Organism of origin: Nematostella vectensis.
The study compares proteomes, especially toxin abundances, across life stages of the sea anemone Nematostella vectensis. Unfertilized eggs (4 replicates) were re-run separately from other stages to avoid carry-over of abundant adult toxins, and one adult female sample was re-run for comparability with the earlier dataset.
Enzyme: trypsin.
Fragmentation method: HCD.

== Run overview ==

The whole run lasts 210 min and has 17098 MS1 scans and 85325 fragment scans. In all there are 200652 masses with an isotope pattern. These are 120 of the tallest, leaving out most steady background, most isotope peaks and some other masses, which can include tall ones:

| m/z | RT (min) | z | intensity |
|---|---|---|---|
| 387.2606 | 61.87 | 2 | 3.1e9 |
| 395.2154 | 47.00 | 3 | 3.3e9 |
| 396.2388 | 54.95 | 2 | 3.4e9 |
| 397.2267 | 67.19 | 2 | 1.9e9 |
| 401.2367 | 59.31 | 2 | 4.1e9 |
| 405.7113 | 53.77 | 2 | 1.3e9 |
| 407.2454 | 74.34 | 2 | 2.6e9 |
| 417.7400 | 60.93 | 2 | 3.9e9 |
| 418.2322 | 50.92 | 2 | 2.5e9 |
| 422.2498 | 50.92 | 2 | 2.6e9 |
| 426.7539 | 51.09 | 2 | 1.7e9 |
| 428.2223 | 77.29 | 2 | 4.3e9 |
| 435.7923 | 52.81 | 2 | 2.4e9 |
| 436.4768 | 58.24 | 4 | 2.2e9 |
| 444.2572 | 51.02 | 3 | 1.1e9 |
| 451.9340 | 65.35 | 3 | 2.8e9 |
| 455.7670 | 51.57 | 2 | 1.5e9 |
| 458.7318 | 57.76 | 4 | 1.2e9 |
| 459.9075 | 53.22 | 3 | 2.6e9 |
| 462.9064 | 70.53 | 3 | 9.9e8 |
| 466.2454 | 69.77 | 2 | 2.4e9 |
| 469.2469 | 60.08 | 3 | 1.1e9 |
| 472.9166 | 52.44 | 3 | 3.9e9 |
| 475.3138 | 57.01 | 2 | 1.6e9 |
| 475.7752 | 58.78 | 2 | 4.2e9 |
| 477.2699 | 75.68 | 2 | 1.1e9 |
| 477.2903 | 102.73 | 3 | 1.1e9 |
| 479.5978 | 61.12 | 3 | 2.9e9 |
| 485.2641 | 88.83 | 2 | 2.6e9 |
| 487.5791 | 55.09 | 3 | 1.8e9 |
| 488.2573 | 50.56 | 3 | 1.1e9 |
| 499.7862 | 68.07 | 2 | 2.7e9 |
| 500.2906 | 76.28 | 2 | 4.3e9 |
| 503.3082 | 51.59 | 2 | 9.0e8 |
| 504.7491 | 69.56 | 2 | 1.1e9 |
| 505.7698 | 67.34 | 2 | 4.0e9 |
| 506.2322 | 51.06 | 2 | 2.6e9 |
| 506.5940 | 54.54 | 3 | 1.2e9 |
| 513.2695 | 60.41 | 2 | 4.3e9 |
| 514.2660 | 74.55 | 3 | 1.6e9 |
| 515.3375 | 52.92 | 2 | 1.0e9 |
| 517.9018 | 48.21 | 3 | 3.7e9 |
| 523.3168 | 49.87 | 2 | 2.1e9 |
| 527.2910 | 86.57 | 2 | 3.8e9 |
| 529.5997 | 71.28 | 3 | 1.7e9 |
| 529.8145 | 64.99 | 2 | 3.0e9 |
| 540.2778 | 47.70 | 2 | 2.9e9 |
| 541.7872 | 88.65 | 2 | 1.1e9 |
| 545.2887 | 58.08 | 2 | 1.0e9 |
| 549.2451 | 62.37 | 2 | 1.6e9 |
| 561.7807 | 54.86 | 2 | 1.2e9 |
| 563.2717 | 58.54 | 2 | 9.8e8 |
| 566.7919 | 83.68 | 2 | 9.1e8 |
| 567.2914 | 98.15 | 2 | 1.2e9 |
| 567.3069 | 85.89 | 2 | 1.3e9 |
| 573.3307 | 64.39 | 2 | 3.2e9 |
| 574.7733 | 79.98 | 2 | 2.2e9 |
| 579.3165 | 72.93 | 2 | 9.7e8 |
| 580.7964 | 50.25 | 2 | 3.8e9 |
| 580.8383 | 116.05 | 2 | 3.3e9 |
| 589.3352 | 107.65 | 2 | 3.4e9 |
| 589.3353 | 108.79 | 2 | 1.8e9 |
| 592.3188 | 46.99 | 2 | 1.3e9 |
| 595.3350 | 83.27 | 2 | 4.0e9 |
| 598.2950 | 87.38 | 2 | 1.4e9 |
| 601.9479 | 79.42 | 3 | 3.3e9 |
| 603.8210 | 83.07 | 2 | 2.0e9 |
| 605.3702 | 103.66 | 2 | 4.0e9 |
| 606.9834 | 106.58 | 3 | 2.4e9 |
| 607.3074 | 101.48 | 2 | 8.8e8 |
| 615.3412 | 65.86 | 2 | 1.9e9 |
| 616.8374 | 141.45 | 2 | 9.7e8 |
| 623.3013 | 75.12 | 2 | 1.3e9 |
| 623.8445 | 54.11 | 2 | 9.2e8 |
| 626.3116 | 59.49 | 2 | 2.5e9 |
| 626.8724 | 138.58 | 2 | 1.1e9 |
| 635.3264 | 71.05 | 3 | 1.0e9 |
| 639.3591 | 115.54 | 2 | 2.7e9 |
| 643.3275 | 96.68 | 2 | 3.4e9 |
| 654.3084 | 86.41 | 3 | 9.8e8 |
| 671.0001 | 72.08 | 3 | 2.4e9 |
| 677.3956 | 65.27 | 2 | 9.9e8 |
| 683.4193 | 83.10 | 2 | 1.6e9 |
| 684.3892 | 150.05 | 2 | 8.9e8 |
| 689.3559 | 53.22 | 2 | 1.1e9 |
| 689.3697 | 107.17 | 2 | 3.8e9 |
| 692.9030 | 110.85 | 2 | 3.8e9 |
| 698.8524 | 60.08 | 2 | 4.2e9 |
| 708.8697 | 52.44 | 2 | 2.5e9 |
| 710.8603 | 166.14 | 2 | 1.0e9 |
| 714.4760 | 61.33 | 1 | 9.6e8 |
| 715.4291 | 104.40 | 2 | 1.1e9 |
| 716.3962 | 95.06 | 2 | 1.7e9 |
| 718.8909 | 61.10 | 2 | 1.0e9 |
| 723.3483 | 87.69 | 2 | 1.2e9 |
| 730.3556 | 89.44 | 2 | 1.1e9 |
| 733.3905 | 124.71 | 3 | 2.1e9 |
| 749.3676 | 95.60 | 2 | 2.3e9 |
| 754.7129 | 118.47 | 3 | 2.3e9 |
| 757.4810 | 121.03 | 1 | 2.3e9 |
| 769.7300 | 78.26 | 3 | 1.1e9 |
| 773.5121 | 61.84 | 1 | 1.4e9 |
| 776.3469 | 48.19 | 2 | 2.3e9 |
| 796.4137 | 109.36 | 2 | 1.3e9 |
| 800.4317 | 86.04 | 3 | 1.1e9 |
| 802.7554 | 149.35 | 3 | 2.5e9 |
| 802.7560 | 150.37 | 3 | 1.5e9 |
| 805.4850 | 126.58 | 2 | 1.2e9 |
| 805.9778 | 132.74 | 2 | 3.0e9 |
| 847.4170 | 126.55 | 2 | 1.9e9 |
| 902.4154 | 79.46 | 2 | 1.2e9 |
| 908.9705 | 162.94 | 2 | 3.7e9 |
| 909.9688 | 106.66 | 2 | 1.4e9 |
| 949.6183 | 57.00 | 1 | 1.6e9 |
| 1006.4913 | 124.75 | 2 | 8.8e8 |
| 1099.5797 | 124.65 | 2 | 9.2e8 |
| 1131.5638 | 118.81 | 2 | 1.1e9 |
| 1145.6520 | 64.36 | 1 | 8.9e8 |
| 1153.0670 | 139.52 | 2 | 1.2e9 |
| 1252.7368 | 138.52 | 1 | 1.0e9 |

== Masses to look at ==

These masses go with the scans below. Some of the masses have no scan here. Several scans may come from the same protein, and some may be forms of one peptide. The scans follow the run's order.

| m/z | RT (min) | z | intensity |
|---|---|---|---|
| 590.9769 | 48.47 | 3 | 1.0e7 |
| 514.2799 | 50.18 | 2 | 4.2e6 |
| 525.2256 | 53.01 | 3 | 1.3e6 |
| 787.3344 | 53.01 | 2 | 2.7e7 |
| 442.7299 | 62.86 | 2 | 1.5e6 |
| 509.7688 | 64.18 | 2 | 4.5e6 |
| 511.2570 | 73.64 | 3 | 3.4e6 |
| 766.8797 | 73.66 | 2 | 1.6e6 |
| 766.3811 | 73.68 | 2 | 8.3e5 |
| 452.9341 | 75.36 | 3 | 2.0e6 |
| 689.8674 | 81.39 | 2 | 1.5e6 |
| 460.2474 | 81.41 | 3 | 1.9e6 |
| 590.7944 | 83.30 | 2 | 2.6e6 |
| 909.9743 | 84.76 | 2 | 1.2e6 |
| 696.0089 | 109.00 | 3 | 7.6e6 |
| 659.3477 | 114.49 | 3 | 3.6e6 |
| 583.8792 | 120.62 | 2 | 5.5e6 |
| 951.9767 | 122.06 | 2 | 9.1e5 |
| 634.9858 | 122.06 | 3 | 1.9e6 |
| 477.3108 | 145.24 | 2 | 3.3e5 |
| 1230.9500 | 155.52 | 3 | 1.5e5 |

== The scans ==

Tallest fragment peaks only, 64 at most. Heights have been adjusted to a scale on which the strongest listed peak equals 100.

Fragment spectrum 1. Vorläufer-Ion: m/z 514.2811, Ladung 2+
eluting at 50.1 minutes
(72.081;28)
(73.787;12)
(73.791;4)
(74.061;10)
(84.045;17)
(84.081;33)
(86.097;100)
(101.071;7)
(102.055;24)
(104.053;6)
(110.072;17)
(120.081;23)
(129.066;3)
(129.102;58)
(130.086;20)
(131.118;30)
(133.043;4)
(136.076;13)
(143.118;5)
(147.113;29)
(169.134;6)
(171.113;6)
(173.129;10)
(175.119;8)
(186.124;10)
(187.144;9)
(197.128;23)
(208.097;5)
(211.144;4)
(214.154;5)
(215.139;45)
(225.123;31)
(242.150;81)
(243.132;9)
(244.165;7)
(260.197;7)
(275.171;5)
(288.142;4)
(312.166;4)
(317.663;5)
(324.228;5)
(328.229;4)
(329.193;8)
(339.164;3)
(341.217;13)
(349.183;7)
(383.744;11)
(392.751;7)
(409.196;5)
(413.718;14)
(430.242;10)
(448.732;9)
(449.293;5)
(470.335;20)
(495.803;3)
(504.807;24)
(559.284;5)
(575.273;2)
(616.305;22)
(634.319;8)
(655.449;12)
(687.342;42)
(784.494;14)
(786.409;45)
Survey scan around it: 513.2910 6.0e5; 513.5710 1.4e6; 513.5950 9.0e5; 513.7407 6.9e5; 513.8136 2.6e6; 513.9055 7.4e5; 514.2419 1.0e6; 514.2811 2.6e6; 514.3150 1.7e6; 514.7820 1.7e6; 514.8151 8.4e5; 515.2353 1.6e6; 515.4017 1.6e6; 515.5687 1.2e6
Potential peptides:
* LQVAGETPGR: 0.99
Annotated peaks:
(72.081;28) (V immonium)
(73.787;12) (?)
(73.791;4) (?)
(74.061;10) (T immonium)
(84.045;17) (E-H2O immonium)
(84.081;33) (?)
(86.097;100) (L/I immonium)
(101.071;7) (Q immonium)
(102.055;24) (E immonium)
(104.053;6) (?)
(110.072;17) (?)
(120.081;23) (?)
(129.066;3) (int. AG)
(129.102;58) (?)
(130.086;20) (?)
(131.118;30) (?)
(133.043;4) (?)
(136.076;13) (?)
(143.118;5) (int. VA-CO)
(147.113;29) (?)
(169.134;6) (?)
(171.113;6) (int. VA)
(173.129;10) (?)
(175.119;8) (y1)
(186.124;10) (?)
(187.144;9) (?)
(197.128;23) (?)
(208.097;5) (?)
(211.144;4) (?)
(214.154;5) (a2)
(215.139;45) (?)
(225.123;31) (b2-NH3)
(242.150;81) (b2)
(243.132;9) (?)
(244.165;7) (?)
(260.197;7) (?)
(275.171;5) (?)
(288.142;4) (?)
(312.166;4) (y3-NH3)
(317.663;5) (?)
(324.228;5) (?)
(328.229;4) (?)
(329.193;8) (y3)
(339.164;3) (?)
(341.217;13) (b3)
(349.183;7) (?)
(383.744;11) (?)
(392.751;7) (?)
(409.196;5) (?)
(413.718;14) (?)
(430.242;10) (y4)
(448.732;9) (y9-H2O 2+)
(449.293;5) (?)
(470.335;20) (?)
(495.803;3) (?)
(504.807;24) (?)
(559.284;5) (y5)
(575.273;2) (?)
(616.305;22) (y6)
(634.319;8) (?)
(655.449;12) (?)
(687.342;42) (y7)
(784.494;14) (?)
(786.409;45) (y8)

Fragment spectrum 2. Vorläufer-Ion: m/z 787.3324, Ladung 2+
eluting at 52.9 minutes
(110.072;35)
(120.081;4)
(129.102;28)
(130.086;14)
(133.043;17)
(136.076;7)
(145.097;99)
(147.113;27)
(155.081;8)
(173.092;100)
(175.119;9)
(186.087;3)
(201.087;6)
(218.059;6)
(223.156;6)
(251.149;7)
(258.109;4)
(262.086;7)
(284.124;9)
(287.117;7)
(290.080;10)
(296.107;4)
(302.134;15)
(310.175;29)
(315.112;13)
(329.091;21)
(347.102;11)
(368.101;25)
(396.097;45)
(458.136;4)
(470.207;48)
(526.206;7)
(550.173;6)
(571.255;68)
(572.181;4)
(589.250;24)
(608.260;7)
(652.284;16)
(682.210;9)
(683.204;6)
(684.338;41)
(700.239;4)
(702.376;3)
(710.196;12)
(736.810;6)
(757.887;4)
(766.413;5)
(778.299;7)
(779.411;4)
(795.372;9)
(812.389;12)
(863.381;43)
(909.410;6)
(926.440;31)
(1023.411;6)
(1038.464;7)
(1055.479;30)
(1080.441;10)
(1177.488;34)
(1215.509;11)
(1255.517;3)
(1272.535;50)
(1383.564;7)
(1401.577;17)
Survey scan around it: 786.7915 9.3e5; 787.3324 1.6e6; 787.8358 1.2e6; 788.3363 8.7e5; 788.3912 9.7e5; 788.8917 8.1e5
Potential peptides:
* TAEGC(+57.02)ENQLTC(+57.02)YK: 0.99
Annotated peaks:
(110.072;35) (?)
(120.081;4) (?)
(129.102;28) (y1-H2O)
(130.086;14) (y1-NH3)
(133.043;17) (C(cam) immonium)
(136.076;7) (Y immonium)
(145.097;99) (a2)
(147.113;27) (y1)
(155.081;8) (b2-H2O)
(173.092;100) (b2)
(175.119;9) (?)
(186.087;3) (?)
(201.087;6) (int. AE)
(218.059;6) (int. GC(+57.02))
(223.156;6) (?)
(251.149;7) (?)
(258.109;4) (int. AEG)
(262.086;7) (int. TC(+57.02))
(284.124;9) (b3-H2O)
(287.117;7) (?)
(290.080;10) (int. C(+57.02)E)
(296.107;4) (?)
(302.134;15) (b3)
(310.175;29) (y2)
(315.112;13) (?)
(329.091;21) (int. EGC(+57.02)-H2O)
(347.102;11) (int. EGC(+57.02))
(368.101;25) (?)
(396.097;45) (?)
(458.136;4) (?)
(470.207;48) (y3)
(526.206;7) (?)
(550.173;6) (?)
(571.255;68) (y4)
(572.181;4) (?)
(589.250;24) (?)
(608.260;7) (y9 2+)
(652.284;16) (?)
(682.210;9) (?)
(683.204;6) (?)
(684.338;41) (y5)
(700.239;4) (?)
(702.376;3) (?)
(710.196;12) (?)
(736.810;6) (y12 2+)
(757.887;4) (?)
(766.413;5) (?)
(778.299;7) (?)
(779.411;4) (?)
(795.372;9) (y6-NH3)
(812.389;12) (y6)
(863.381;43) (?)
(909.410;6) (y7-NH3)
(926.440;31) (y7)
(1023.411;6) (?)
(1038.464;7) (y8-NH3)
(1055.479;30) (y8)
(1080.441;10) (?)
(1177.488;34) (?)
(1215.509;11) (y9)
(1255.517;3) (y10-NH3)
(1272.535;50) (y10)
(1383.564;7) (y11-H2O)
(1401.577;17) (y11)

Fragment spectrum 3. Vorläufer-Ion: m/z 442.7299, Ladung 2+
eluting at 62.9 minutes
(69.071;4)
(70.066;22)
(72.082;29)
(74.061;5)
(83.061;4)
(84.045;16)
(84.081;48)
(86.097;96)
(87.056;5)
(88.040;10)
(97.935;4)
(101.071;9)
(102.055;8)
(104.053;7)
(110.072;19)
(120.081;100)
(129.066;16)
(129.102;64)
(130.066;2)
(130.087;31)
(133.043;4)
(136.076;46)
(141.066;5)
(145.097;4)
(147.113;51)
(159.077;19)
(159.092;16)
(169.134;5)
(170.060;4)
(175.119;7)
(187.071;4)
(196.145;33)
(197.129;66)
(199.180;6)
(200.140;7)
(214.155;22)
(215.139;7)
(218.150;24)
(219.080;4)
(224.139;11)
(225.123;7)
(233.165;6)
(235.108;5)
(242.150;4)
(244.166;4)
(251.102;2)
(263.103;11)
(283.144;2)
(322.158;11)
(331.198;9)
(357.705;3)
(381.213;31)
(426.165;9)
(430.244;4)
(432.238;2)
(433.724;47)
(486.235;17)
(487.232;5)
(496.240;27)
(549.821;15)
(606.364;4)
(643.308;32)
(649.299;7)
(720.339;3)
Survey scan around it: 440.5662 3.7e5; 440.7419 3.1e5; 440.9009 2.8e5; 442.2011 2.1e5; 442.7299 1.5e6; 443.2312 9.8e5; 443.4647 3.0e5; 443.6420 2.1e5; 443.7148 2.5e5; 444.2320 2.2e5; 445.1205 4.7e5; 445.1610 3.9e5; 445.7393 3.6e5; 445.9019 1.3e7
Potential peptides:
* QIFDYAK: 0.99
Annotated peaks:
(69.071;4) (?)
(70.066;22) (?)
(72.082;29) (?)
(74.061;5) (?)
(83.061;4) (?)
(84.045;16) (Q-NH3 immonium)
(84.081;48) (K-NH3 immonium)
(86.097;96) (L/I immonium)
(87.056;5) (?)
(88.040;10) (D immonium)
(97.935;4) (?)
(101.071;9) (a1)
(102.055;8) (?)
(104.053;7) (?)
(110.072;19) (?)
(120.081;100) (F immonium)
(129.066;16) (?)
(129.102;64) (y1-H2O)
(130.066;2) (?)
(130.087;31) (y1-NH3)
(133.043;4) (?)
(136.076;46) (Y immonium)
(141.066;5) (?)
(145.097;4) (?)
(147.113;51) (y1)
(159.077;19) (?)
(159.092;16) (?)
(169.134;5) (?)
(170.060;4) (?)
(175.119;7) (?)
(187.071;4) (?)
(196.145;33) (?)
(197.129;66) (?)
(199.180;6) (?)
(200.140;7) (y2-H2O)
(214.155;22) (a2)
(215.139;7) (?)
(218.150;24) (y2)
(219.080;4) (?)
(224.139;11) (b2-H2O)
(225.123;7) (b2-NH3)
(233.165;6) (?)
(235.108;5) (int. YA)
(242.150;4) (b2)
(244.166;4) (?)
(251.102;2) (?)
(263.103;11) (int. FD)
(283.144;2) (?)
(322.158;11) (y5 2+)
(331.198;9) (?)
(357.705;3) (?)
(381.213;31) (y3)
(426.165;9) (int. FDY)
(430.244;4) (?)
(432.238;2) (?)
(433.724;47) (parent-H2O 2+)
(486.235;17) (b4-H2O)
(487.232;5) (?)
(496.240;27) (y4)
(549.821;15) (?)
(606.364;4) (?)
(643.308;32) (y5)
(649.299;7) (b5-H2O)
(720.339;3) (b6-H2O)

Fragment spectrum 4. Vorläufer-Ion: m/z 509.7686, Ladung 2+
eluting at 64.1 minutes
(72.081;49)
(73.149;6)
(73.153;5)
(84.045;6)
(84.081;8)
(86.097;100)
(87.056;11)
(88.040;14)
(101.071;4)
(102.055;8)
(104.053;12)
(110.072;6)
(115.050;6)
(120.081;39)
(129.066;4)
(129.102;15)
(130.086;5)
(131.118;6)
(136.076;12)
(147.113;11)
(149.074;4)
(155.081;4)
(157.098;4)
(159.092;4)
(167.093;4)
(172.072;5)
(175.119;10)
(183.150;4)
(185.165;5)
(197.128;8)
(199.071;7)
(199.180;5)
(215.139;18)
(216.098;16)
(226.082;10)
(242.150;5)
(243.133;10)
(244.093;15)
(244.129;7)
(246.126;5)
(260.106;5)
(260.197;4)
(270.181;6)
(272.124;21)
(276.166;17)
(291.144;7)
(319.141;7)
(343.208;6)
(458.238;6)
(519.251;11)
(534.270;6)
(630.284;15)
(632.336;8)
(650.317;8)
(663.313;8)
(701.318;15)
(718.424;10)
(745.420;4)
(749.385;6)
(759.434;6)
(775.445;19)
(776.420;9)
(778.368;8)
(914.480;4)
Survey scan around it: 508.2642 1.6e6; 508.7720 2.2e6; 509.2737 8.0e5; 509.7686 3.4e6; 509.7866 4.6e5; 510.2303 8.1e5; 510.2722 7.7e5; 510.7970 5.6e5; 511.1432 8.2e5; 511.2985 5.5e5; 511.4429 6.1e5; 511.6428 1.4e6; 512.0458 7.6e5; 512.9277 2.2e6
Potential peptides:
* NEGPIGLYR: 0.90
Annotated peaks:
(72.081;49) (?)
(73.149;6) (?)
(73.153;5) (?)
(84.045;6) (E-H2O immonium)
(84.081;8) (?)
(86.097;100) (L/I immonium)
(87.056;11) (a1)
(88.040;14) (?)
(101.071;4) (?)
(102.055;8) (E immonium)
(104.053;12) (?)
(110.072;6) (?)
(115.050;6) (?)
(120.081;39) (?)
(129.066;4) (?)
(129.102;15) (?)
(130.086;5) (?)
(131.118;6) (?)
(136.076;12) (Y immonium)
(147.113;11) (?)
(149.074;4) (?)
(155.081;4) (?)
(157.098;4) (?)
(159.092;4) (?)
(167.093;4) (?)
(172.072;5) (?)
(175.119;10) (y1)
(183.150;4) (?)
(185.165;5) (?)
(197.128;8) (?)
(199.071;7) (?)
(199.180;5) (?)
(215.139;18) (?)
(216.098;16) (a2)
(226.082;10) (b2-H2O)
(242.150;5) (?)
(243.133;10) (?)
(244.093;15) (b2)
(244.129;7) (?)
(246.126;5) (?)
(260.106;5) (?)
(260.197;4) (?)
(270.181;6) (?)
(272.124;21) (?)
(276.166;17) (?)
(291.144;7) (?)
(319.141;7) (?)
(343.208;6) (?)
(458.238;6) (?)
(519.251;11) (?)
(534.270;6) (?)
(630.284;15) (?)
(632.336;8) (?)
(650.317;8) (?)
(663.313;8) (?)
(701.318;15) (?)
(718.424;10) (y6)
(745.420;4) (?)
(749.385;6) (?)
(759.434;6) (?)
(775.445;19) (y7)
(776.420;9) (?)
(778.368;8) (?)
(914.480;4) (?)

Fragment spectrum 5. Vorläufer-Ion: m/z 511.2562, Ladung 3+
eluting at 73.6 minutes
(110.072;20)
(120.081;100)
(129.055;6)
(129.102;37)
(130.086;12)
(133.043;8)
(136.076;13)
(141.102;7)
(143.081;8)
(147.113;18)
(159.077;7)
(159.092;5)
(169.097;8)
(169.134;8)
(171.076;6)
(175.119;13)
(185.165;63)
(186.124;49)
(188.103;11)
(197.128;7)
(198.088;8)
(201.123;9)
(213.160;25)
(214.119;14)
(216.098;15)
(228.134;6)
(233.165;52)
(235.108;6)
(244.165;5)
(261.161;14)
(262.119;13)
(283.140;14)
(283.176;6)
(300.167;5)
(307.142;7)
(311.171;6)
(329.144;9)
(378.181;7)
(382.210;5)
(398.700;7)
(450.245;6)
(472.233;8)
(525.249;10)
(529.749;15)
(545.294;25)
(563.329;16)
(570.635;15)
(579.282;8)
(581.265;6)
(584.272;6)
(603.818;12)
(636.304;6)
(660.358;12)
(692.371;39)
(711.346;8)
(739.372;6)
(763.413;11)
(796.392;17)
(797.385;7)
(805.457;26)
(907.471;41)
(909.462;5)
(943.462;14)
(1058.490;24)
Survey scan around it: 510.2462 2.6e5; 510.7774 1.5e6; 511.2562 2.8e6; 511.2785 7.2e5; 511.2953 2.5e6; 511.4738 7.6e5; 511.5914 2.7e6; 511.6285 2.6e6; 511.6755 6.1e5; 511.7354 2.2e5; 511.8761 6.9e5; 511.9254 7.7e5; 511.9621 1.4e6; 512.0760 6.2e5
Potential peptides:
* LFNVDFGGHPTAEK: 0.99
Annotated peaks:
(110.072;20) (H immonium)
(120.081;100) (F immonium)
(129.055;6) (?)
(129.102;37) (y1-H2O)
(130.086;12) (y1-NH3)
(133.043;8) (?)
(136.076;13) (?)
(141.102;7) (?)
(143.081;8) (?)
(147.113;18) (y1)
(159.077;7) (?)
(159.092;5) (?)
(169.097;8) (?)
(169.134;8) (?)
(171.076;6) (?)
(175.119;13) (?)
(185.165;63) (?)
(186.124;49) (?)
(188.103;11) (?)
(197.128;7) (?)
(198.088;8) (?)
(201.123;9) (?)
(213.160;25) (?)
(214.119;14) (?)
(216.098;15) (?)
(228.134;6) (?)
(233.165;52) (a2)
(235.108;6) (?)
(244.165;5) (?)
(261.161;14) (b2)
(262.119;13) (int. FGG)
(283.140;14) (?)
(283.176;6) (?)
(300.167;5) (?)
(307.142;7) (?)
(311.171;6) (?)
(329.144;9) (int. NVD)
(378.181;7) (?)
(382.210;5) (?)
(398.700;7) (y8 2+)
(450.245;6) (?)
(472.233;8) (y9 2+)
(525.249;10) (?)
(529.749;15) (y10 2+)
(545.294;25) (y5)
(563.329;16) (?)
(570.635;15) (?)
(579.282;8) (y11 2+)
(581.265;6) (?)
(584.272;6) (?)
(603.818;12) (?)
(636.304;6) (y12 2+)
(660.358;12) (?)
(692.371;39) (?)
(711.346;8) (?)
(739.372;6) (y7)
(763.413;11) (?)
(796.392;17) (y8)
(797.385;7) (?)
(805.457;26) (?)
(907.471;41) (?)
(909.462;5) (?)
(943.462;14) (y9)
(1058.490;24) (y10)
Another precursor seems to contribute: LVINGKPVSVFAC(+57.02)K, 3+, precursor 511.29. Ions: b2 213.160, y2 307.142, y3 378.181, y4 525.249, y6 711.346, y8 907.471

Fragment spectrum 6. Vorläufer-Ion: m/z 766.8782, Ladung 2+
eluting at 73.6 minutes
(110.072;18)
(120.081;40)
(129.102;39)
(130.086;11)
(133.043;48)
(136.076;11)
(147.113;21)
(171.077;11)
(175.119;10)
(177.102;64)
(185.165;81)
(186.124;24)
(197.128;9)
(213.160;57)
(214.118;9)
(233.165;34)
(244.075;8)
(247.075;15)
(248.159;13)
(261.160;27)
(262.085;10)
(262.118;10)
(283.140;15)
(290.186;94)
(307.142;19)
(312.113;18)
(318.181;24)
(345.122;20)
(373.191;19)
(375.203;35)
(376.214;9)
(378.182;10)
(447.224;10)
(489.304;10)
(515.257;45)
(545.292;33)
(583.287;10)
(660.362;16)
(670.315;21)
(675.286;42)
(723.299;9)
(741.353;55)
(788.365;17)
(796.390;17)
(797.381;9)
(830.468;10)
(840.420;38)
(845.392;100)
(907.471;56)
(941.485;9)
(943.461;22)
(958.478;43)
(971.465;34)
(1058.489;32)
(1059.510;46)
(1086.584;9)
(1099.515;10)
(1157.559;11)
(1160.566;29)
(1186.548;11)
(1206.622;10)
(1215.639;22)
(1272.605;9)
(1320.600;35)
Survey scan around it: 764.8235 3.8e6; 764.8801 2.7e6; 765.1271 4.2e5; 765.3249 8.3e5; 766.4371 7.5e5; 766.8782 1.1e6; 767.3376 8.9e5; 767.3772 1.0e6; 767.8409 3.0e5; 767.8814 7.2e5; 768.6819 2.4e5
Potential peptides:
* LFNVDFGGHPTAEK via the M+1 peak: 0.98
Annotated peaks:
(110.072;18) (H immonium)
(120.081;40) (F immonium)
(129.102;39) (y1-H2O)
(130.086;11) (y1-NH3)
(133.043;48) (?)
(136.076;11) (?)
(147.113;21) (y1)
(171.077;11) (?)
(175.119;10) (?)
(177.102;64) (?)
(185.165;81) (?)
(186.124;24) (?)
(197.128;9) (?)
(213.160;57) (?)
(214.118;9) (?)
(233.165;34) (a2)
(244.075;8) (?)
(247.075;15) (?)
(248.159;13) (?)
(261.160;27) (b2)
(262.085;10) (?)
(262.118;10) (?)
(283.140;15) (?)
(290.186;94) (?)
(307.142;19) (?)
(312.113;18) (?)
(318.181;24) (?)
(345.122;20) (?)
(373.191;19) (?)
(375.203;35) (b3)
(376.214;9) (?)
(378.182;10) (?)
(447.224;10) (?)
(489.304;10) (?)
(515.257;45) (?)
(545.292;33) (y5)
(583.287;10) (?)
(660.362;16) (?)
(670.315;21) (?)
(675.286;42) (?)
(723.299;9) (?)
(741.353;55) (?)
(788.365;17) (?)
(796.390;17) (y8)
(797.381;9) (?)
(830.468;10) (?)
(840.420;38) (?)
(845.392;100) (?)
(907.471;56) (?)
(941.485;9) (?)
(943.461;22) (y9)
(958.478;43) (?)
(971.465;34) (?)
(1058.489;32) (y10)
(1059.510;46) (?)
(1086.584;9) (?)
(1099.515;10) (?)
(1157.559;11) (y11)
(1160.566;29) (?)
(1186.548;11) (?)
(1206.622;10) (?)
(1215.639;22) (?)
(1272.605;9) (?)
(1320.600;35) (?)

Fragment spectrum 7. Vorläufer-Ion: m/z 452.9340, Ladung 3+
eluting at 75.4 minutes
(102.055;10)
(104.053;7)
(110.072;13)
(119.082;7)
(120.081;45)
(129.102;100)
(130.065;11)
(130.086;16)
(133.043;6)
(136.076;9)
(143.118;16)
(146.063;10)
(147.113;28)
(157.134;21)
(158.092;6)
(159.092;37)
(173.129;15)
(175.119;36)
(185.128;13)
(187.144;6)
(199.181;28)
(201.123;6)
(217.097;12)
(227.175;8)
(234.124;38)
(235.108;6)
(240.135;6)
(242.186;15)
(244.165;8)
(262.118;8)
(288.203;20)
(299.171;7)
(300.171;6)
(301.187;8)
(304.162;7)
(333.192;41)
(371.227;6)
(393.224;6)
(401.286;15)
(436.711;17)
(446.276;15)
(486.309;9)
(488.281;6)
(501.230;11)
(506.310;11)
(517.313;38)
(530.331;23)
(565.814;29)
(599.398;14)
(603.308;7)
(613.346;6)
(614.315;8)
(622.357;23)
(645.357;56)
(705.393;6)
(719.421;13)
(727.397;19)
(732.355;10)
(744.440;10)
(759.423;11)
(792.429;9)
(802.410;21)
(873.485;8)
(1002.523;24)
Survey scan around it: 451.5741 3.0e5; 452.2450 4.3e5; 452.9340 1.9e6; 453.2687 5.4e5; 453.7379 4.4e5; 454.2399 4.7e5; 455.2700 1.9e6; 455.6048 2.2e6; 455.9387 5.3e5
Potential peptides:
* ILKEEGGIALWK: 0.99
Annotated peaks:
(102.055;10) (E immonium)
(104.053;7) (?)
(110.072;13) (?)
(119.082;7) (?)
(120.081;45) (?)
(129.102;100) (y1-H2O)
(130.065;11) (?)
(130.086;16) (y1-NH3)
(133.043;6) (?)
(136.076;9) (?)
(143.118;16) (?)
(146.063;10) (?)
(147.113;28) (y1)
(157.134;21) (?)
(158.092;6) (?)
(159.092;37) (W immonium)
(173.129;15) (?)
(175.119;36) (?)
(185.128;13) (?)
(187.144;6) (?)
(199.181;28) (a2)
(201.123;6) (?)
(217.097;12) (?)
(227.175;8) (b2)
(234.124;38) (?)
(235.108;6) (?)
(240.135;6) (?)
(242.186;15) (?)
(244.165;8) (?)
(262.118;8) (?)
(288.203;20) (?)
(299.171;7) (int. GGIA)
(300.171;6) (?)
(301.187;8) (?)
(304.162;7) (?)
(333.192;41) (y2)
(371.227;6) (int. LKE)
(393.224;6) (?)
(401.286;15) (?)
(436.711;17) (?)
(446.276;15) (y3)
(486.309;9) (?)
(488.281;6) (?)
(501.230;11) (?)
(506.310;11) (?)
(517.313;38) (y4)
(530.331;23) (?)
(565.814;29) (y10 2+)
(599.398;14) (?)
(603.308;7) (?)
(613.346;6) (?)
(614.315;8) (?)
(622.357;23) (y11 2+)
(645.357;56) (?)
(705.393;6) (?)
(719.421;13) (?)
(727.397;19) (b7)
(732.355;10) (?)
(744.440;10) (y7)
(759.423;11) (?)
(792.429;9) (?)
(802.410;21) (?)
(873.485;8) (y8)
(1002.523;24) (y9)
Another precursor seems to contribute: NFDEILR, 2+, precursor 453.74. Ions: y1 175.119, b2 262.118, y2 288.203, y3 401.286, y4 530.331, y5 645.357, b6 732.355, y6 792.429

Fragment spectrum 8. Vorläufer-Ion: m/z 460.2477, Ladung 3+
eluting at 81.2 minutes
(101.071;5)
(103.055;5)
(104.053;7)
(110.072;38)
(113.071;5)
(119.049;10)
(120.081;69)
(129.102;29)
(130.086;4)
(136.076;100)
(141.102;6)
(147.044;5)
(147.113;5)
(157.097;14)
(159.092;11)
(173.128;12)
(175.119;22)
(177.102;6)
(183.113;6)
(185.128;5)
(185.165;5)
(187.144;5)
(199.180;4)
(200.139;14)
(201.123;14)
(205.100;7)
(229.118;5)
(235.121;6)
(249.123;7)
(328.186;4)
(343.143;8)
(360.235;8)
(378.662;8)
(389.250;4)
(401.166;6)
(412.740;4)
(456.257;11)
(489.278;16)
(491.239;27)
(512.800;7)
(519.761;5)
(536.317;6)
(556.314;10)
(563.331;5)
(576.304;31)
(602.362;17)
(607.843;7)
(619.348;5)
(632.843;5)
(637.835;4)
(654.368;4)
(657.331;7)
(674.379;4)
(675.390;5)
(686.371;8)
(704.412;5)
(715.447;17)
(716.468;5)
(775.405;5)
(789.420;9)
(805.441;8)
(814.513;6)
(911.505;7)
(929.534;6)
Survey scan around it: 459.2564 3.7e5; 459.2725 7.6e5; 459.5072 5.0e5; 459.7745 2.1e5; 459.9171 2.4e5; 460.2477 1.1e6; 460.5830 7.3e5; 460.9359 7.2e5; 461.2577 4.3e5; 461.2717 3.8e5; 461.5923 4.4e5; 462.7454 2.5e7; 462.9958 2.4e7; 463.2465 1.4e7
Potential peptides:
* NLIRDYLGMQR: 0.99
Annotated peaks:
(101.071;5) (Q immonium)
(103.055;5) (?)
(104.053;7) (M immonium)
(110.072;38) (?)
(113.071;5) (?)
(119.049;10) (?)
(120.081;69) (?)
(129.102;29) (?)
(130.086;4) (?)
(136.076;100) (Y immonium)
(141.102;6) (?)
(147.044;5) (?)
(147.113;5) (?)
(157.097;14) (?)
(159.092;11) (?)
(173.128;12) (?)
(175.119;22) (y1)
(177.102;6) (?)
(183.113;6) (?)
(185.128;5) (?)
(185.165;5) (?)
(187.144;5) (?)
(199.180;4) (?)
(200.139;14) (a2)
(201.123;14) (?)
(205.100;7) (?)
(229.118;5) (?)
(235.121;6) (?)
(249.123;7) (?)
(328.186;4) (?)
(343.143;8) (?)
(360.235;8) (?)
(378.662;8) (?)
(389.250;4) (?)
(401.166;6) (?)
(412.740;4) (?)
(456.257;11) (?)
(489.278;16) (?)
(491.239;27) (y4)
(512.800;7) (?)
(519.761;5) (y8 2+)
(536.317;6) (?)
(556.314;10) (?)
(563.331;5) (?)
(576.304;31) (y9 2+)
(602.362;17) (?)
(607.843;7) (?)
(619.348;5) (?)
(632.843;5) (y10 2+)
(637.835;4) (?)
(654.368;4) (?)
(657.331;7) (?)
(674.379;4) (?)
(675.390;5) (?)
(686.371;8) (?)
(704.412;5) (?)
(715.447;17) (?)
(716.468;5) (?)
(775.405;5) (b6)
(789.420;9) (?)
(805.441;8) (?)
(814.513;6) (?)
(911.505;7) (?)
(929.534;6) (?)

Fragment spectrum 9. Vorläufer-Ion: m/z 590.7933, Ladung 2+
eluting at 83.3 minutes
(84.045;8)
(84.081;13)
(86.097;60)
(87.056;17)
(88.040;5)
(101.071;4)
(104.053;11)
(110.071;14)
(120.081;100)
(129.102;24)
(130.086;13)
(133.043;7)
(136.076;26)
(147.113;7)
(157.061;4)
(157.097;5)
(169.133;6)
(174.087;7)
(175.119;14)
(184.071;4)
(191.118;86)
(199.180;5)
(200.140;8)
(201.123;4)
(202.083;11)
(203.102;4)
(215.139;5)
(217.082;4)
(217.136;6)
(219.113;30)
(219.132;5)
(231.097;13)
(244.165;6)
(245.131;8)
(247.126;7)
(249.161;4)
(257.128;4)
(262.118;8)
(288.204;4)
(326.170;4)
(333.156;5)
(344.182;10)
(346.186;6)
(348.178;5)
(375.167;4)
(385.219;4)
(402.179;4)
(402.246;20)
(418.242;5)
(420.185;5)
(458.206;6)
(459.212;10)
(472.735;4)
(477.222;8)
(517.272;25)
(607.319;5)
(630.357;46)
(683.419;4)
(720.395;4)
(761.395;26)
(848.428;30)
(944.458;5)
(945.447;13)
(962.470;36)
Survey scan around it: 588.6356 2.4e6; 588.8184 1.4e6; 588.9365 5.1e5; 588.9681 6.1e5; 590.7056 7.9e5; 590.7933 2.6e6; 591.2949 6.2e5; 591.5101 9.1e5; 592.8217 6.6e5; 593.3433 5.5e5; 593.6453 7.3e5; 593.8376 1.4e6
Potential peptides:
* AFNSMLDNIR: 0.99
Annotated peaks:
(84.045;8) (?)
(84.081;13) (?)
(86.097;60) (L/I immonium)
(87.056;17) (N immonium)
(88.040;5) (D immonium)
(101.071;4) (?)
(104.053;11) (M immonium)
(110.071;14) (?)
(120.081;100) (F immonium)
(129.102;24) (?)
(130.086;13) (?)
(133.043;7) (?)
(136.076;26) (?)
(147.113;7) (?)
(157.061;4) (?)
(157.097;5) (?)
(169.133;6) (?)
(174.087;7) (int. NS-CO)
(175.119;14) (y1)
(184.071;4) (int. NS-H2O)
(191.118;86) (a2)
(199.180;5) (?)
(200.140;8) (?)
(201.123;4) (?)
(202.083;11) (int. NS)
(203.102;4) (?)
(215.139;5) (?)
(217.082;4) (?)
(217.136;6) (int. ML-CO)
(219.113;30) (b2)
(219.132;5) (?)
(231.097;13) (?)
(244.165;6) (?)
(245.131;8) (int. ML)
(247.126;7) (?)
(249.161;4) (?)
(257.128;4) (?)
(262.118;8) (int. FN)
(288.204;4) (y2)
(326.170;4) (?)
(333.156;5) (b3)
(344.182;10) (?)
(346.186;6) (?)
(348.178;5) (?)
(375.167;4) (?)
(385.219;4) (y3-NH3)
(402.179;4) (b4-H2O)
(402.246;20) (y3)
(418.242;5) (?)
(420.185;5) (b4)
(458.206;6) (?)
(459.212;10) (?)
(472.735;4) (y8-H2O 2+)
(477.222;8) (?)
(517.272;25) (y4)
(607.319;5) (?)
(630.357;46) (y5)
(683.419;4) (?)
(720.395;4) (?)
(761.395;26) (y6)
(848.428;30) (y7)
(944.458;5) (y8-H2O)
(945.447;13) (y8-NH3)
(962.470;36) (y8)

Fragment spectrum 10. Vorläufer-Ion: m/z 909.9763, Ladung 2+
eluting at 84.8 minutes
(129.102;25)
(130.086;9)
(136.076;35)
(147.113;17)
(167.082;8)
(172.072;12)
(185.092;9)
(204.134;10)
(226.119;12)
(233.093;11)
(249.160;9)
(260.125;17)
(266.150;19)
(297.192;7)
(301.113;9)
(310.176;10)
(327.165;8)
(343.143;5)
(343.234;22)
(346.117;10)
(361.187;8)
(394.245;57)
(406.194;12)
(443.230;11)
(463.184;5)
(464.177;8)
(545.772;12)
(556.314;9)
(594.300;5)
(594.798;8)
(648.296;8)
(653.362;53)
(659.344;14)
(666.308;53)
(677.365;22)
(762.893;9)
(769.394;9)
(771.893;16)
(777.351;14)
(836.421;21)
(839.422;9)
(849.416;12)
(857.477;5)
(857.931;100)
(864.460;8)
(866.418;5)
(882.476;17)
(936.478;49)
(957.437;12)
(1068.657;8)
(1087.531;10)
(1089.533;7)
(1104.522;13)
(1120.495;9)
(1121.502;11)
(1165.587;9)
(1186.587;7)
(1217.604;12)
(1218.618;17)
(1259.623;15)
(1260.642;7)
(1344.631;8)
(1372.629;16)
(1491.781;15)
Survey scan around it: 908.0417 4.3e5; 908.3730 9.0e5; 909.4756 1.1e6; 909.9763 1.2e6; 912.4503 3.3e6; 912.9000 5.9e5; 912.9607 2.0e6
Potential peptides:
* TPQPMTLIPGEPPAKPSG via the M+1 peak: 0.90
Annotated peaks:
(129.102;25) (?)
(130.086;9) (?)
(136.076;35) (?)
(147.113;17) (?)
(167.082;8) (?)
(172.072;12) (?)
(185.092;9) (?)
(204.134;10) (?)
(226.119;12) (?)
(233.093;11) (?)
(249.160;9) (?)
(260.125;17) (y3)
(266.150;19) (int. PPA)
(297.192;7) (int. PAK)
(301.113;9) (?)
(310.176;10) (?)
(327.165;8) (b3)
(343.143;5) (?)
(343.234;22) (?)
(346.117;10) (?)
(361.187;8) (?)
(394.245;57) (int. PPAK)
(406.194;12) (?)
(443.230;11) (int. PMTL)
(463.184;5) (?)
(464.177;8) (?)
(545.772;12) (?)
(556.314;9) (y6)
(594.300;5) (?)
(594.798;8) (?)
(648.296;8) (?)
(653.362;53) (y7)
(659.344;14) (?)
(666.308;53) (?)
(677.365;22) (?)
(762.893;9) (?)
(769.394;9) (b7)
(771.893;16) (?)
(777.351;14) (?)
(836.421;21) (?)
(839.422;9) (y9)
(849.416;12) (?)
(857.477;5) (?)
(857.931;100) (?)
(864.460;8) (b8-H2O)
(866.418;5) (?)
(882.476;17) (b8)
(936.478;49) (y10)
(957.437;12) (?)
(1068.657;8) (?)
(1087.531;10) (?)
(1089.533;7) (?)
(1104.522;13) (?)
(1120.495;9) (?)
(1121.502;11) (?)
(1165.587;9) (b11)
(1186.587;7) (?)
(1217.604;12) (?)
(1218.618;17) (?)
(1259.623;15) (?)
(1260.642;7) (?)
(1344.631;8) (?)
(1372.629;16) (?)
(1491.781;15) (y15)

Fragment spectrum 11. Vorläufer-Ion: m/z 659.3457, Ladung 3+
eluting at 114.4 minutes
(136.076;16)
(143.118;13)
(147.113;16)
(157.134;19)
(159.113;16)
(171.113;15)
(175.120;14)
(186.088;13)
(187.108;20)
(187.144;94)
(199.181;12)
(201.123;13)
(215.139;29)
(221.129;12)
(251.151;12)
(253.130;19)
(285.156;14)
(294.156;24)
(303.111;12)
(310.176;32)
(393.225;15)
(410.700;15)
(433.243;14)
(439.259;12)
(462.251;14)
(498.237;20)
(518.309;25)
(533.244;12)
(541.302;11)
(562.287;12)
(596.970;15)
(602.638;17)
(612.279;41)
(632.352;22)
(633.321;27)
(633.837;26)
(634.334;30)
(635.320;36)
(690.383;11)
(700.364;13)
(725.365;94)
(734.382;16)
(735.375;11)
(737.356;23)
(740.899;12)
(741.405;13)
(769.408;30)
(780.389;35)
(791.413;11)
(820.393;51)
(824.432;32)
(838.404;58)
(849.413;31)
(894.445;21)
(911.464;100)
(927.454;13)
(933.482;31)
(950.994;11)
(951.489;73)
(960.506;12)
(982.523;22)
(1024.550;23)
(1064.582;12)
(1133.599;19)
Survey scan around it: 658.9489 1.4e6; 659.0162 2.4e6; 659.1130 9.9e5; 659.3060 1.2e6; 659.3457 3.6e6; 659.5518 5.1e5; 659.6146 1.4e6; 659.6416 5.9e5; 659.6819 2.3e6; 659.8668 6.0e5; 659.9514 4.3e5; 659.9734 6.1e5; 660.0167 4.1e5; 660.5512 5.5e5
Potential peptides:
* LGGASHDVTLLSVINGMYK via the M+1 peak: 0.99
Annotated peaks:
(136.076;16) (Y immonium)
(143.118;13) (a2)
(147.113;16) (y1)
(157.134;19) (?)
(159.113;16) (int. SV-CO)
(171.113;15) (b2)
(175.120;14) (?)
(186.088;13) (int. GGA)
(187.108;20) (int. SV)
(187.144;94) (int. TL-CO)
(199.181;12) (?)
(201.123;13) (int. VT)
(215.139;29) (int. TL)
(221.129;12) (?)
(251.151;12) (?)
(253.130;19) (b6-H2O 2+)
(285.156;14) (int. ING)
(294.156;24) (?)
(303.111;12) (int. NGM)
(310.176;32) (y2)
(393.225;15) (?)
(410.700;15) (b9-H2O 2+)
(433.243;14) (?)
(439.259;12) (?)
(462.251;14) (?)
(498.237;20) (y4)
(518.309;25) (?)
(533.244;12) (?)
(541.302;11) (?)
(562.287;12) (?)
(596.970;15) (?)
(602.638;17) (?)
(612.279;41) (y5)
(632.352;22) (?)
(633.321;27) (?)
(633.837;26) (?)
(634.334;30) (?)
(635.320;36) (?)
(690.383;11) (?)
(700.364;13) (?)
(725.365;94) (y6)
(734.382;16) (?)
(735.375;11) (?)
(737.356;23) (b8)
(740.899;12) (?)
(741.405;13) (?)
(769.408;30) (?)
(780.389;35) (?)
(791.413;11) (?)
(820.393;51) (b9-H2O)
(824.432;32) (y7)
(838.404;58) (b9)
(849.413;31) (?)
(894.445;21) (y8-NH3)
(911.464;100) (y8)
(927.454;13) (?)
(933.482;31) (b10-H2O)
(950.994;11) (?)
(951.489;73) (b10)
(960.506;12) (?)
(982.523;22) (?)
(1024.550;23) (y9)
(1064.582;12) (b11)
(1133.599;19) (b12-H2O)

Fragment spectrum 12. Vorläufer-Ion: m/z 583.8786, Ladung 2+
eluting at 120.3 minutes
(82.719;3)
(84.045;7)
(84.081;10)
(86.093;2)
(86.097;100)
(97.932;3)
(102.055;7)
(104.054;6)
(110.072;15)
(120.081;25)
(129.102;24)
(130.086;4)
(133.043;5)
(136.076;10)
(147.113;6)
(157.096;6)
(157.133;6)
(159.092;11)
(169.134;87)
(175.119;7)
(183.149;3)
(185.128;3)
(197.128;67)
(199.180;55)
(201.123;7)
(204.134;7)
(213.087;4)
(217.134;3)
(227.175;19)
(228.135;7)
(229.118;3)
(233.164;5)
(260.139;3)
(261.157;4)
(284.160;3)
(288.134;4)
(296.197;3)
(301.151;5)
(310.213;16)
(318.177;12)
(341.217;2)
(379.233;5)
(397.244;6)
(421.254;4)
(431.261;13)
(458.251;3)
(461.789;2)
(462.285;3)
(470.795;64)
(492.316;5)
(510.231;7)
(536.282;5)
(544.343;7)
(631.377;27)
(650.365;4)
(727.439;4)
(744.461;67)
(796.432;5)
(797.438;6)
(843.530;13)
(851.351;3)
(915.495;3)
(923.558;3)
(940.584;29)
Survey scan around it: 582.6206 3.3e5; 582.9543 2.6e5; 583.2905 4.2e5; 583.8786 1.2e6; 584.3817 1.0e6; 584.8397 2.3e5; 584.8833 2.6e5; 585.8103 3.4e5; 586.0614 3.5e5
Potential peptides:
* LLPVLSILNGK: 0.99
Annotated peaks:
(82.719;3) (?)
(84.045;7) (?)
(84.081;10) (K-NH3 immonium)
(86.093;2) (?)
(86.097;100) (L/I immonium)
(97.932;3) (?)
(102.055;7) (?)
(104.054;6) (?)
(110.072;15) (?)
(120.081;25) (?)
(129.102;24) (y1-H2O)
(130.086;4) (y1-NH3)
(133.043;5) (?)
(136.076;10) (?)
(147.113;6) (y1)
(157.096;6) (?)
(157.133;6) (?)
(159.092;11) (?)
(169.134;87) (int. PV-CO)
(175.119;7) (?)
(183.149;3) (?)
(185.128;3) (?)
(197.128;67) (int. PV)
(199.180;55) (a2)
(201.123;7) (int. LS)
(204.134;7) (y2)
(213.087;4) (?)
(217.134;3) (?)
(227.175;19) (b2)
(228.135;7) (int. LN)
(229.118;3) (?)
(233.164;5) (?)
(260.139;3) (?)
(261.157;4) (?)
(284.160;3) (?)
(288.134;4) (?)
(296.197;3) (?)
(301.151;5) (y3-NH3)
(310.213;16) (int. LPV)
(318.177;12) (y3)
(341.217;2) (int. ILN)
(379.233;5) (?)
(397.244;6) (int. PVLS)
(421.254;4) (?)
(431.261;13) (y4)
(458.251;3) (?)
(461.789;2) (y9-H2O 2+)
(462.285;3) (y9-NH3 2+)
(470.795;64) (y9 2+)
(492.316;5) (?)
(510.231;7) (?)
(536.282;5) (?)
(544.343;7) (y5)
(631.377;27) (y6)
(650.365;4) (?)
(727.439;4) (y7-NH3)
(744.461;67) (y7)
(796.432;5) (?)
(797.438;6) (?)
(843.530;13) (y8)
(851.351;3) (?)
(915.495;3) (?)
(923.558;3) (y9-NH3)
(940.584;29) (y9)

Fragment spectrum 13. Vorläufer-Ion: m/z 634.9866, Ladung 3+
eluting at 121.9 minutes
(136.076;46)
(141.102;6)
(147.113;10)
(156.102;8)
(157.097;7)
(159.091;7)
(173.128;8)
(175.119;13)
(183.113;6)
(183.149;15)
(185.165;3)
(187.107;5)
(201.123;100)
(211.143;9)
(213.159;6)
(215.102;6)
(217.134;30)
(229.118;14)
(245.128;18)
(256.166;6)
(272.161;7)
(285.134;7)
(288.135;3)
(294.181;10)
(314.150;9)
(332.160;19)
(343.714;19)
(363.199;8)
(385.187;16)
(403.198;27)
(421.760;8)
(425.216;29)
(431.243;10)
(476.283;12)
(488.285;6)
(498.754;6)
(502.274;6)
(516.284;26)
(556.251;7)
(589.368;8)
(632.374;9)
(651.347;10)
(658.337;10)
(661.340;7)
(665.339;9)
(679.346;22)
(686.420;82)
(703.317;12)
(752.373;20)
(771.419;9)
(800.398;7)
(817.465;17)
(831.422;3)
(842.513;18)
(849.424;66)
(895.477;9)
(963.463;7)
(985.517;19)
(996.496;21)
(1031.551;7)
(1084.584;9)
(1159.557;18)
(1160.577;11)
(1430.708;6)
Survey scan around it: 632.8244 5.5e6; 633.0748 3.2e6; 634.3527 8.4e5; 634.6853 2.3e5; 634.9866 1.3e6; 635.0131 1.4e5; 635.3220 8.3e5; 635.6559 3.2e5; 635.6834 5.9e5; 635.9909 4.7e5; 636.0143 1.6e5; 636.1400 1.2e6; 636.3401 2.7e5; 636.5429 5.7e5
Potential peptides:
* DIPFSAIYFPSYAHFK: 0.99
Annotated peaks:
(136.076;46) (Y immonium)
(141.102;6) (?)
(147.113;10) (y1)
(156.102;8) (?)
(157.097;7) (?)
(159.091;7) (?)
(173.128;8) (?)
(175.119;13) (?)
(183.113;6) (?)
(183.149;15) (?)
(185.165;3) (?)
(187.107;5) (?)
(201.123;100) (a2)
(211.143;9) (?)
(213.159;6) (?)
(215.102;6) (?)
(217.134;30) (?)
(229.118;14) (b2)
(245.128;18) (?)
(256.166;6) (?)
(272.161;7) (int. SAI)
(285.134;7) (?)
(288.135;3) (?)
(294.181;10) (y2)
(314.150;9) (int. PFS-H2O)
(332.160;19) (int. PFS)
(343.714;19) (?)
(363.199;8) (?)
(385.187;16) (?)
(403.198;27) (int. PFSA)
(421.760;8) (?)
(425.216;29) (y7 2+)
(431.243;10) (y3)
(476.283;12) (?)
(488.285;6) (?)
(498.754;6) (y8 2+)
(502.274;6) (y4)
(516.284;26) (int. PFSAI)
(556.251;7) (int. PSYAH)
(589.368;8) (?)
(632.374;9) (?)
(651.347;10) (?)
(658.337;10) (?)
(661.340;7) (?)
(665.339;9) (y5)
(679.346;22) (int. PFSAIY)
(686.420;82) (?)
(703.317;12) (int. PSYAHF)
(752.373;20) (y6)
(771.419;9) (?)
(800.398;7) (?)
(817.465;17) (?)
(831.422;3) (y7-H2O)
(842.513;18) (?)
(849.424;66) (y7)
(895.477;9) (?)
(963.463;7) (?)
(985.517;19) (?)
(996.496;21) (y8)
(1031.551;7) (?)
(1084.584;9) (?)
(1159.557;18) (y9)
(1160.577;11) (?)
(1430.708;6) (y12)

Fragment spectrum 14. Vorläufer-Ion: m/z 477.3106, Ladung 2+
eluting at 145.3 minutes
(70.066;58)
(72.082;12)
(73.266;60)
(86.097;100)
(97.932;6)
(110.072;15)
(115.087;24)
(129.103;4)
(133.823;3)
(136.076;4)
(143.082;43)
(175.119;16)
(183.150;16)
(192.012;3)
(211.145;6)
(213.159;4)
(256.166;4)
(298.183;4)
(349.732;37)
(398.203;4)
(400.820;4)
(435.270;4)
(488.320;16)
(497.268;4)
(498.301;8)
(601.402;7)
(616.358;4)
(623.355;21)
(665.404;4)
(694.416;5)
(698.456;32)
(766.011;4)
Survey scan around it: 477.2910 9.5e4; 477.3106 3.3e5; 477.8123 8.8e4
Potential peptides: no reliable match

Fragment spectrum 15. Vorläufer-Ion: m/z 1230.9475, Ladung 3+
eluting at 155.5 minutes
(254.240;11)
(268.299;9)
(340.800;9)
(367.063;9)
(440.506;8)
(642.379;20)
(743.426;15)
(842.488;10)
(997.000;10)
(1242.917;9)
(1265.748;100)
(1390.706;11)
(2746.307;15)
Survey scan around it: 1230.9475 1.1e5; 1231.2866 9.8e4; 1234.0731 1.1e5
Potential peptides:
* MYFADEN(+0.98)GHNGALGLFGSAMLAGVPAAALVTPADVIK via the M+1 peak: 0.30
* MYFADENGHN(+0.98)GALGLFGSAMLAGVPAAALVTPADVIK via the M+1 peak: 0.30
* something unlisted: 0.40
Annotated peaks (best match):
(254.240;11) (?)
(268.299;9) (?)
(340.800;9) (?)
(367.063;9) (?)
(440.506;8) (?)
(642.379;20) (y6)
(743.426;15) (y7)
(842.488;10) (y8)
(997.000;10) (?)
(1242.917;9) (?)
(1265.748;100) (y13)
(1390.706;11) (?)
(2746.307;15) (?)

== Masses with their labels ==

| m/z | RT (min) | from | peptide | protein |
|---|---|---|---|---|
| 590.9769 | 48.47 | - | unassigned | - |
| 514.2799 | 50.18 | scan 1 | LQVAGETPGR | EF-hand domain-containing protein (A7S1I1) |
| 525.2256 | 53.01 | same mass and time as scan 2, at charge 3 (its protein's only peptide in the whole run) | TAEGC(+57.02)ENQLTC(+57.02)YK | Uncharacterized protein (A7RVK1) (rests on one peptide) |
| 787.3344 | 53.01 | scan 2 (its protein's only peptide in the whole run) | TAEGC(+57.02)ENQLTC(+57.02)YK | Uncharacterized protein (A7RVK1) (rests on one peptide) |
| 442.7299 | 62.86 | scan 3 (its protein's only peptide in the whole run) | QIFDYAK | FUN14 domain-containing protein 1 (A7SUB5) (rests on one peptide) |
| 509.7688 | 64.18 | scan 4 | NEGPIGLYR | EF-hand domain-containing protein (A7S1I1) |
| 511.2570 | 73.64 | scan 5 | LFNVDFGGHPTAEK | EF-hand domain-containing protein (A7S1I1) |
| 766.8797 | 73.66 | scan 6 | LFNVDFGGHPTAEK via the M+1 peak | EF-hand domain-containing protein (A7S1I1) |
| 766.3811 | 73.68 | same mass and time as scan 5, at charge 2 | LFNVDFGGHPTAEK | EF-hand domain-containing protein (A7S1I1) |
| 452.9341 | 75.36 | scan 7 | ILKEEGGIALWK | EF-hand domain-containing protein (A7S1I1) |
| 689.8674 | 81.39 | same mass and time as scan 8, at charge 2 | NLIRDYLGMQR | EF-hand domain-containing protein (A7S1I1) |
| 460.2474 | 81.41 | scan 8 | NLIRDYLGMQR | EF-hand domain-containing protein (A7S1I1) |
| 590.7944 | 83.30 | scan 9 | AFNSMLDNIR | EF-hand domain-containing protein (A7S1I1) |
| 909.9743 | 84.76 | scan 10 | TPQPMTLIPGEPPAKPSG via the M+1 peak | EF-hand domain-containing protein (A7S1I1) |
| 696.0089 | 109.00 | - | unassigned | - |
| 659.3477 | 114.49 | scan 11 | LGGASHDVTLLSVINGMYK via the M+1 peak | Heat shock 70 kDa protein 14 (A7RF55) |
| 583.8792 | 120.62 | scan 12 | LLPVLSILNGK | V-type proton ATPase subunit H (A7S0D1) |
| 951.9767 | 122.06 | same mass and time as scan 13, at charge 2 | DIPFSAIYFPSYAHFK | EF-hand domain-containing protein (A7S1I1) |
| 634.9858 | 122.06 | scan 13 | DIPFSAIYFPSYAHFK | EF-hand domain-containing protein (A7S1I1) |
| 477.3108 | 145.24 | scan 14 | unassigned | - |
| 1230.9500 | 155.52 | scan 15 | MYFADEN(+0.98)GHNGALGLFGSAMLAGVPAAALVTPADVIK via the M+1 peak (only a guess) | EF-hand domain-containing protein (A7S1I1), if the peptide is right |

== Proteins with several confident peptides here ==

- Scans 1, 4, 5, 6, 7, 8, 9, 10 and 13: 8 peptides of EF-hand domain-containing protein (NEMVEDRAFT_v1g184535, A7S1I1). These scans cover residues 65-75, 247-256, 400-408, 472-481, 508-523, 584-595, 621-634 and 677-694 of its 694 residues. Scan 15 may belong here too.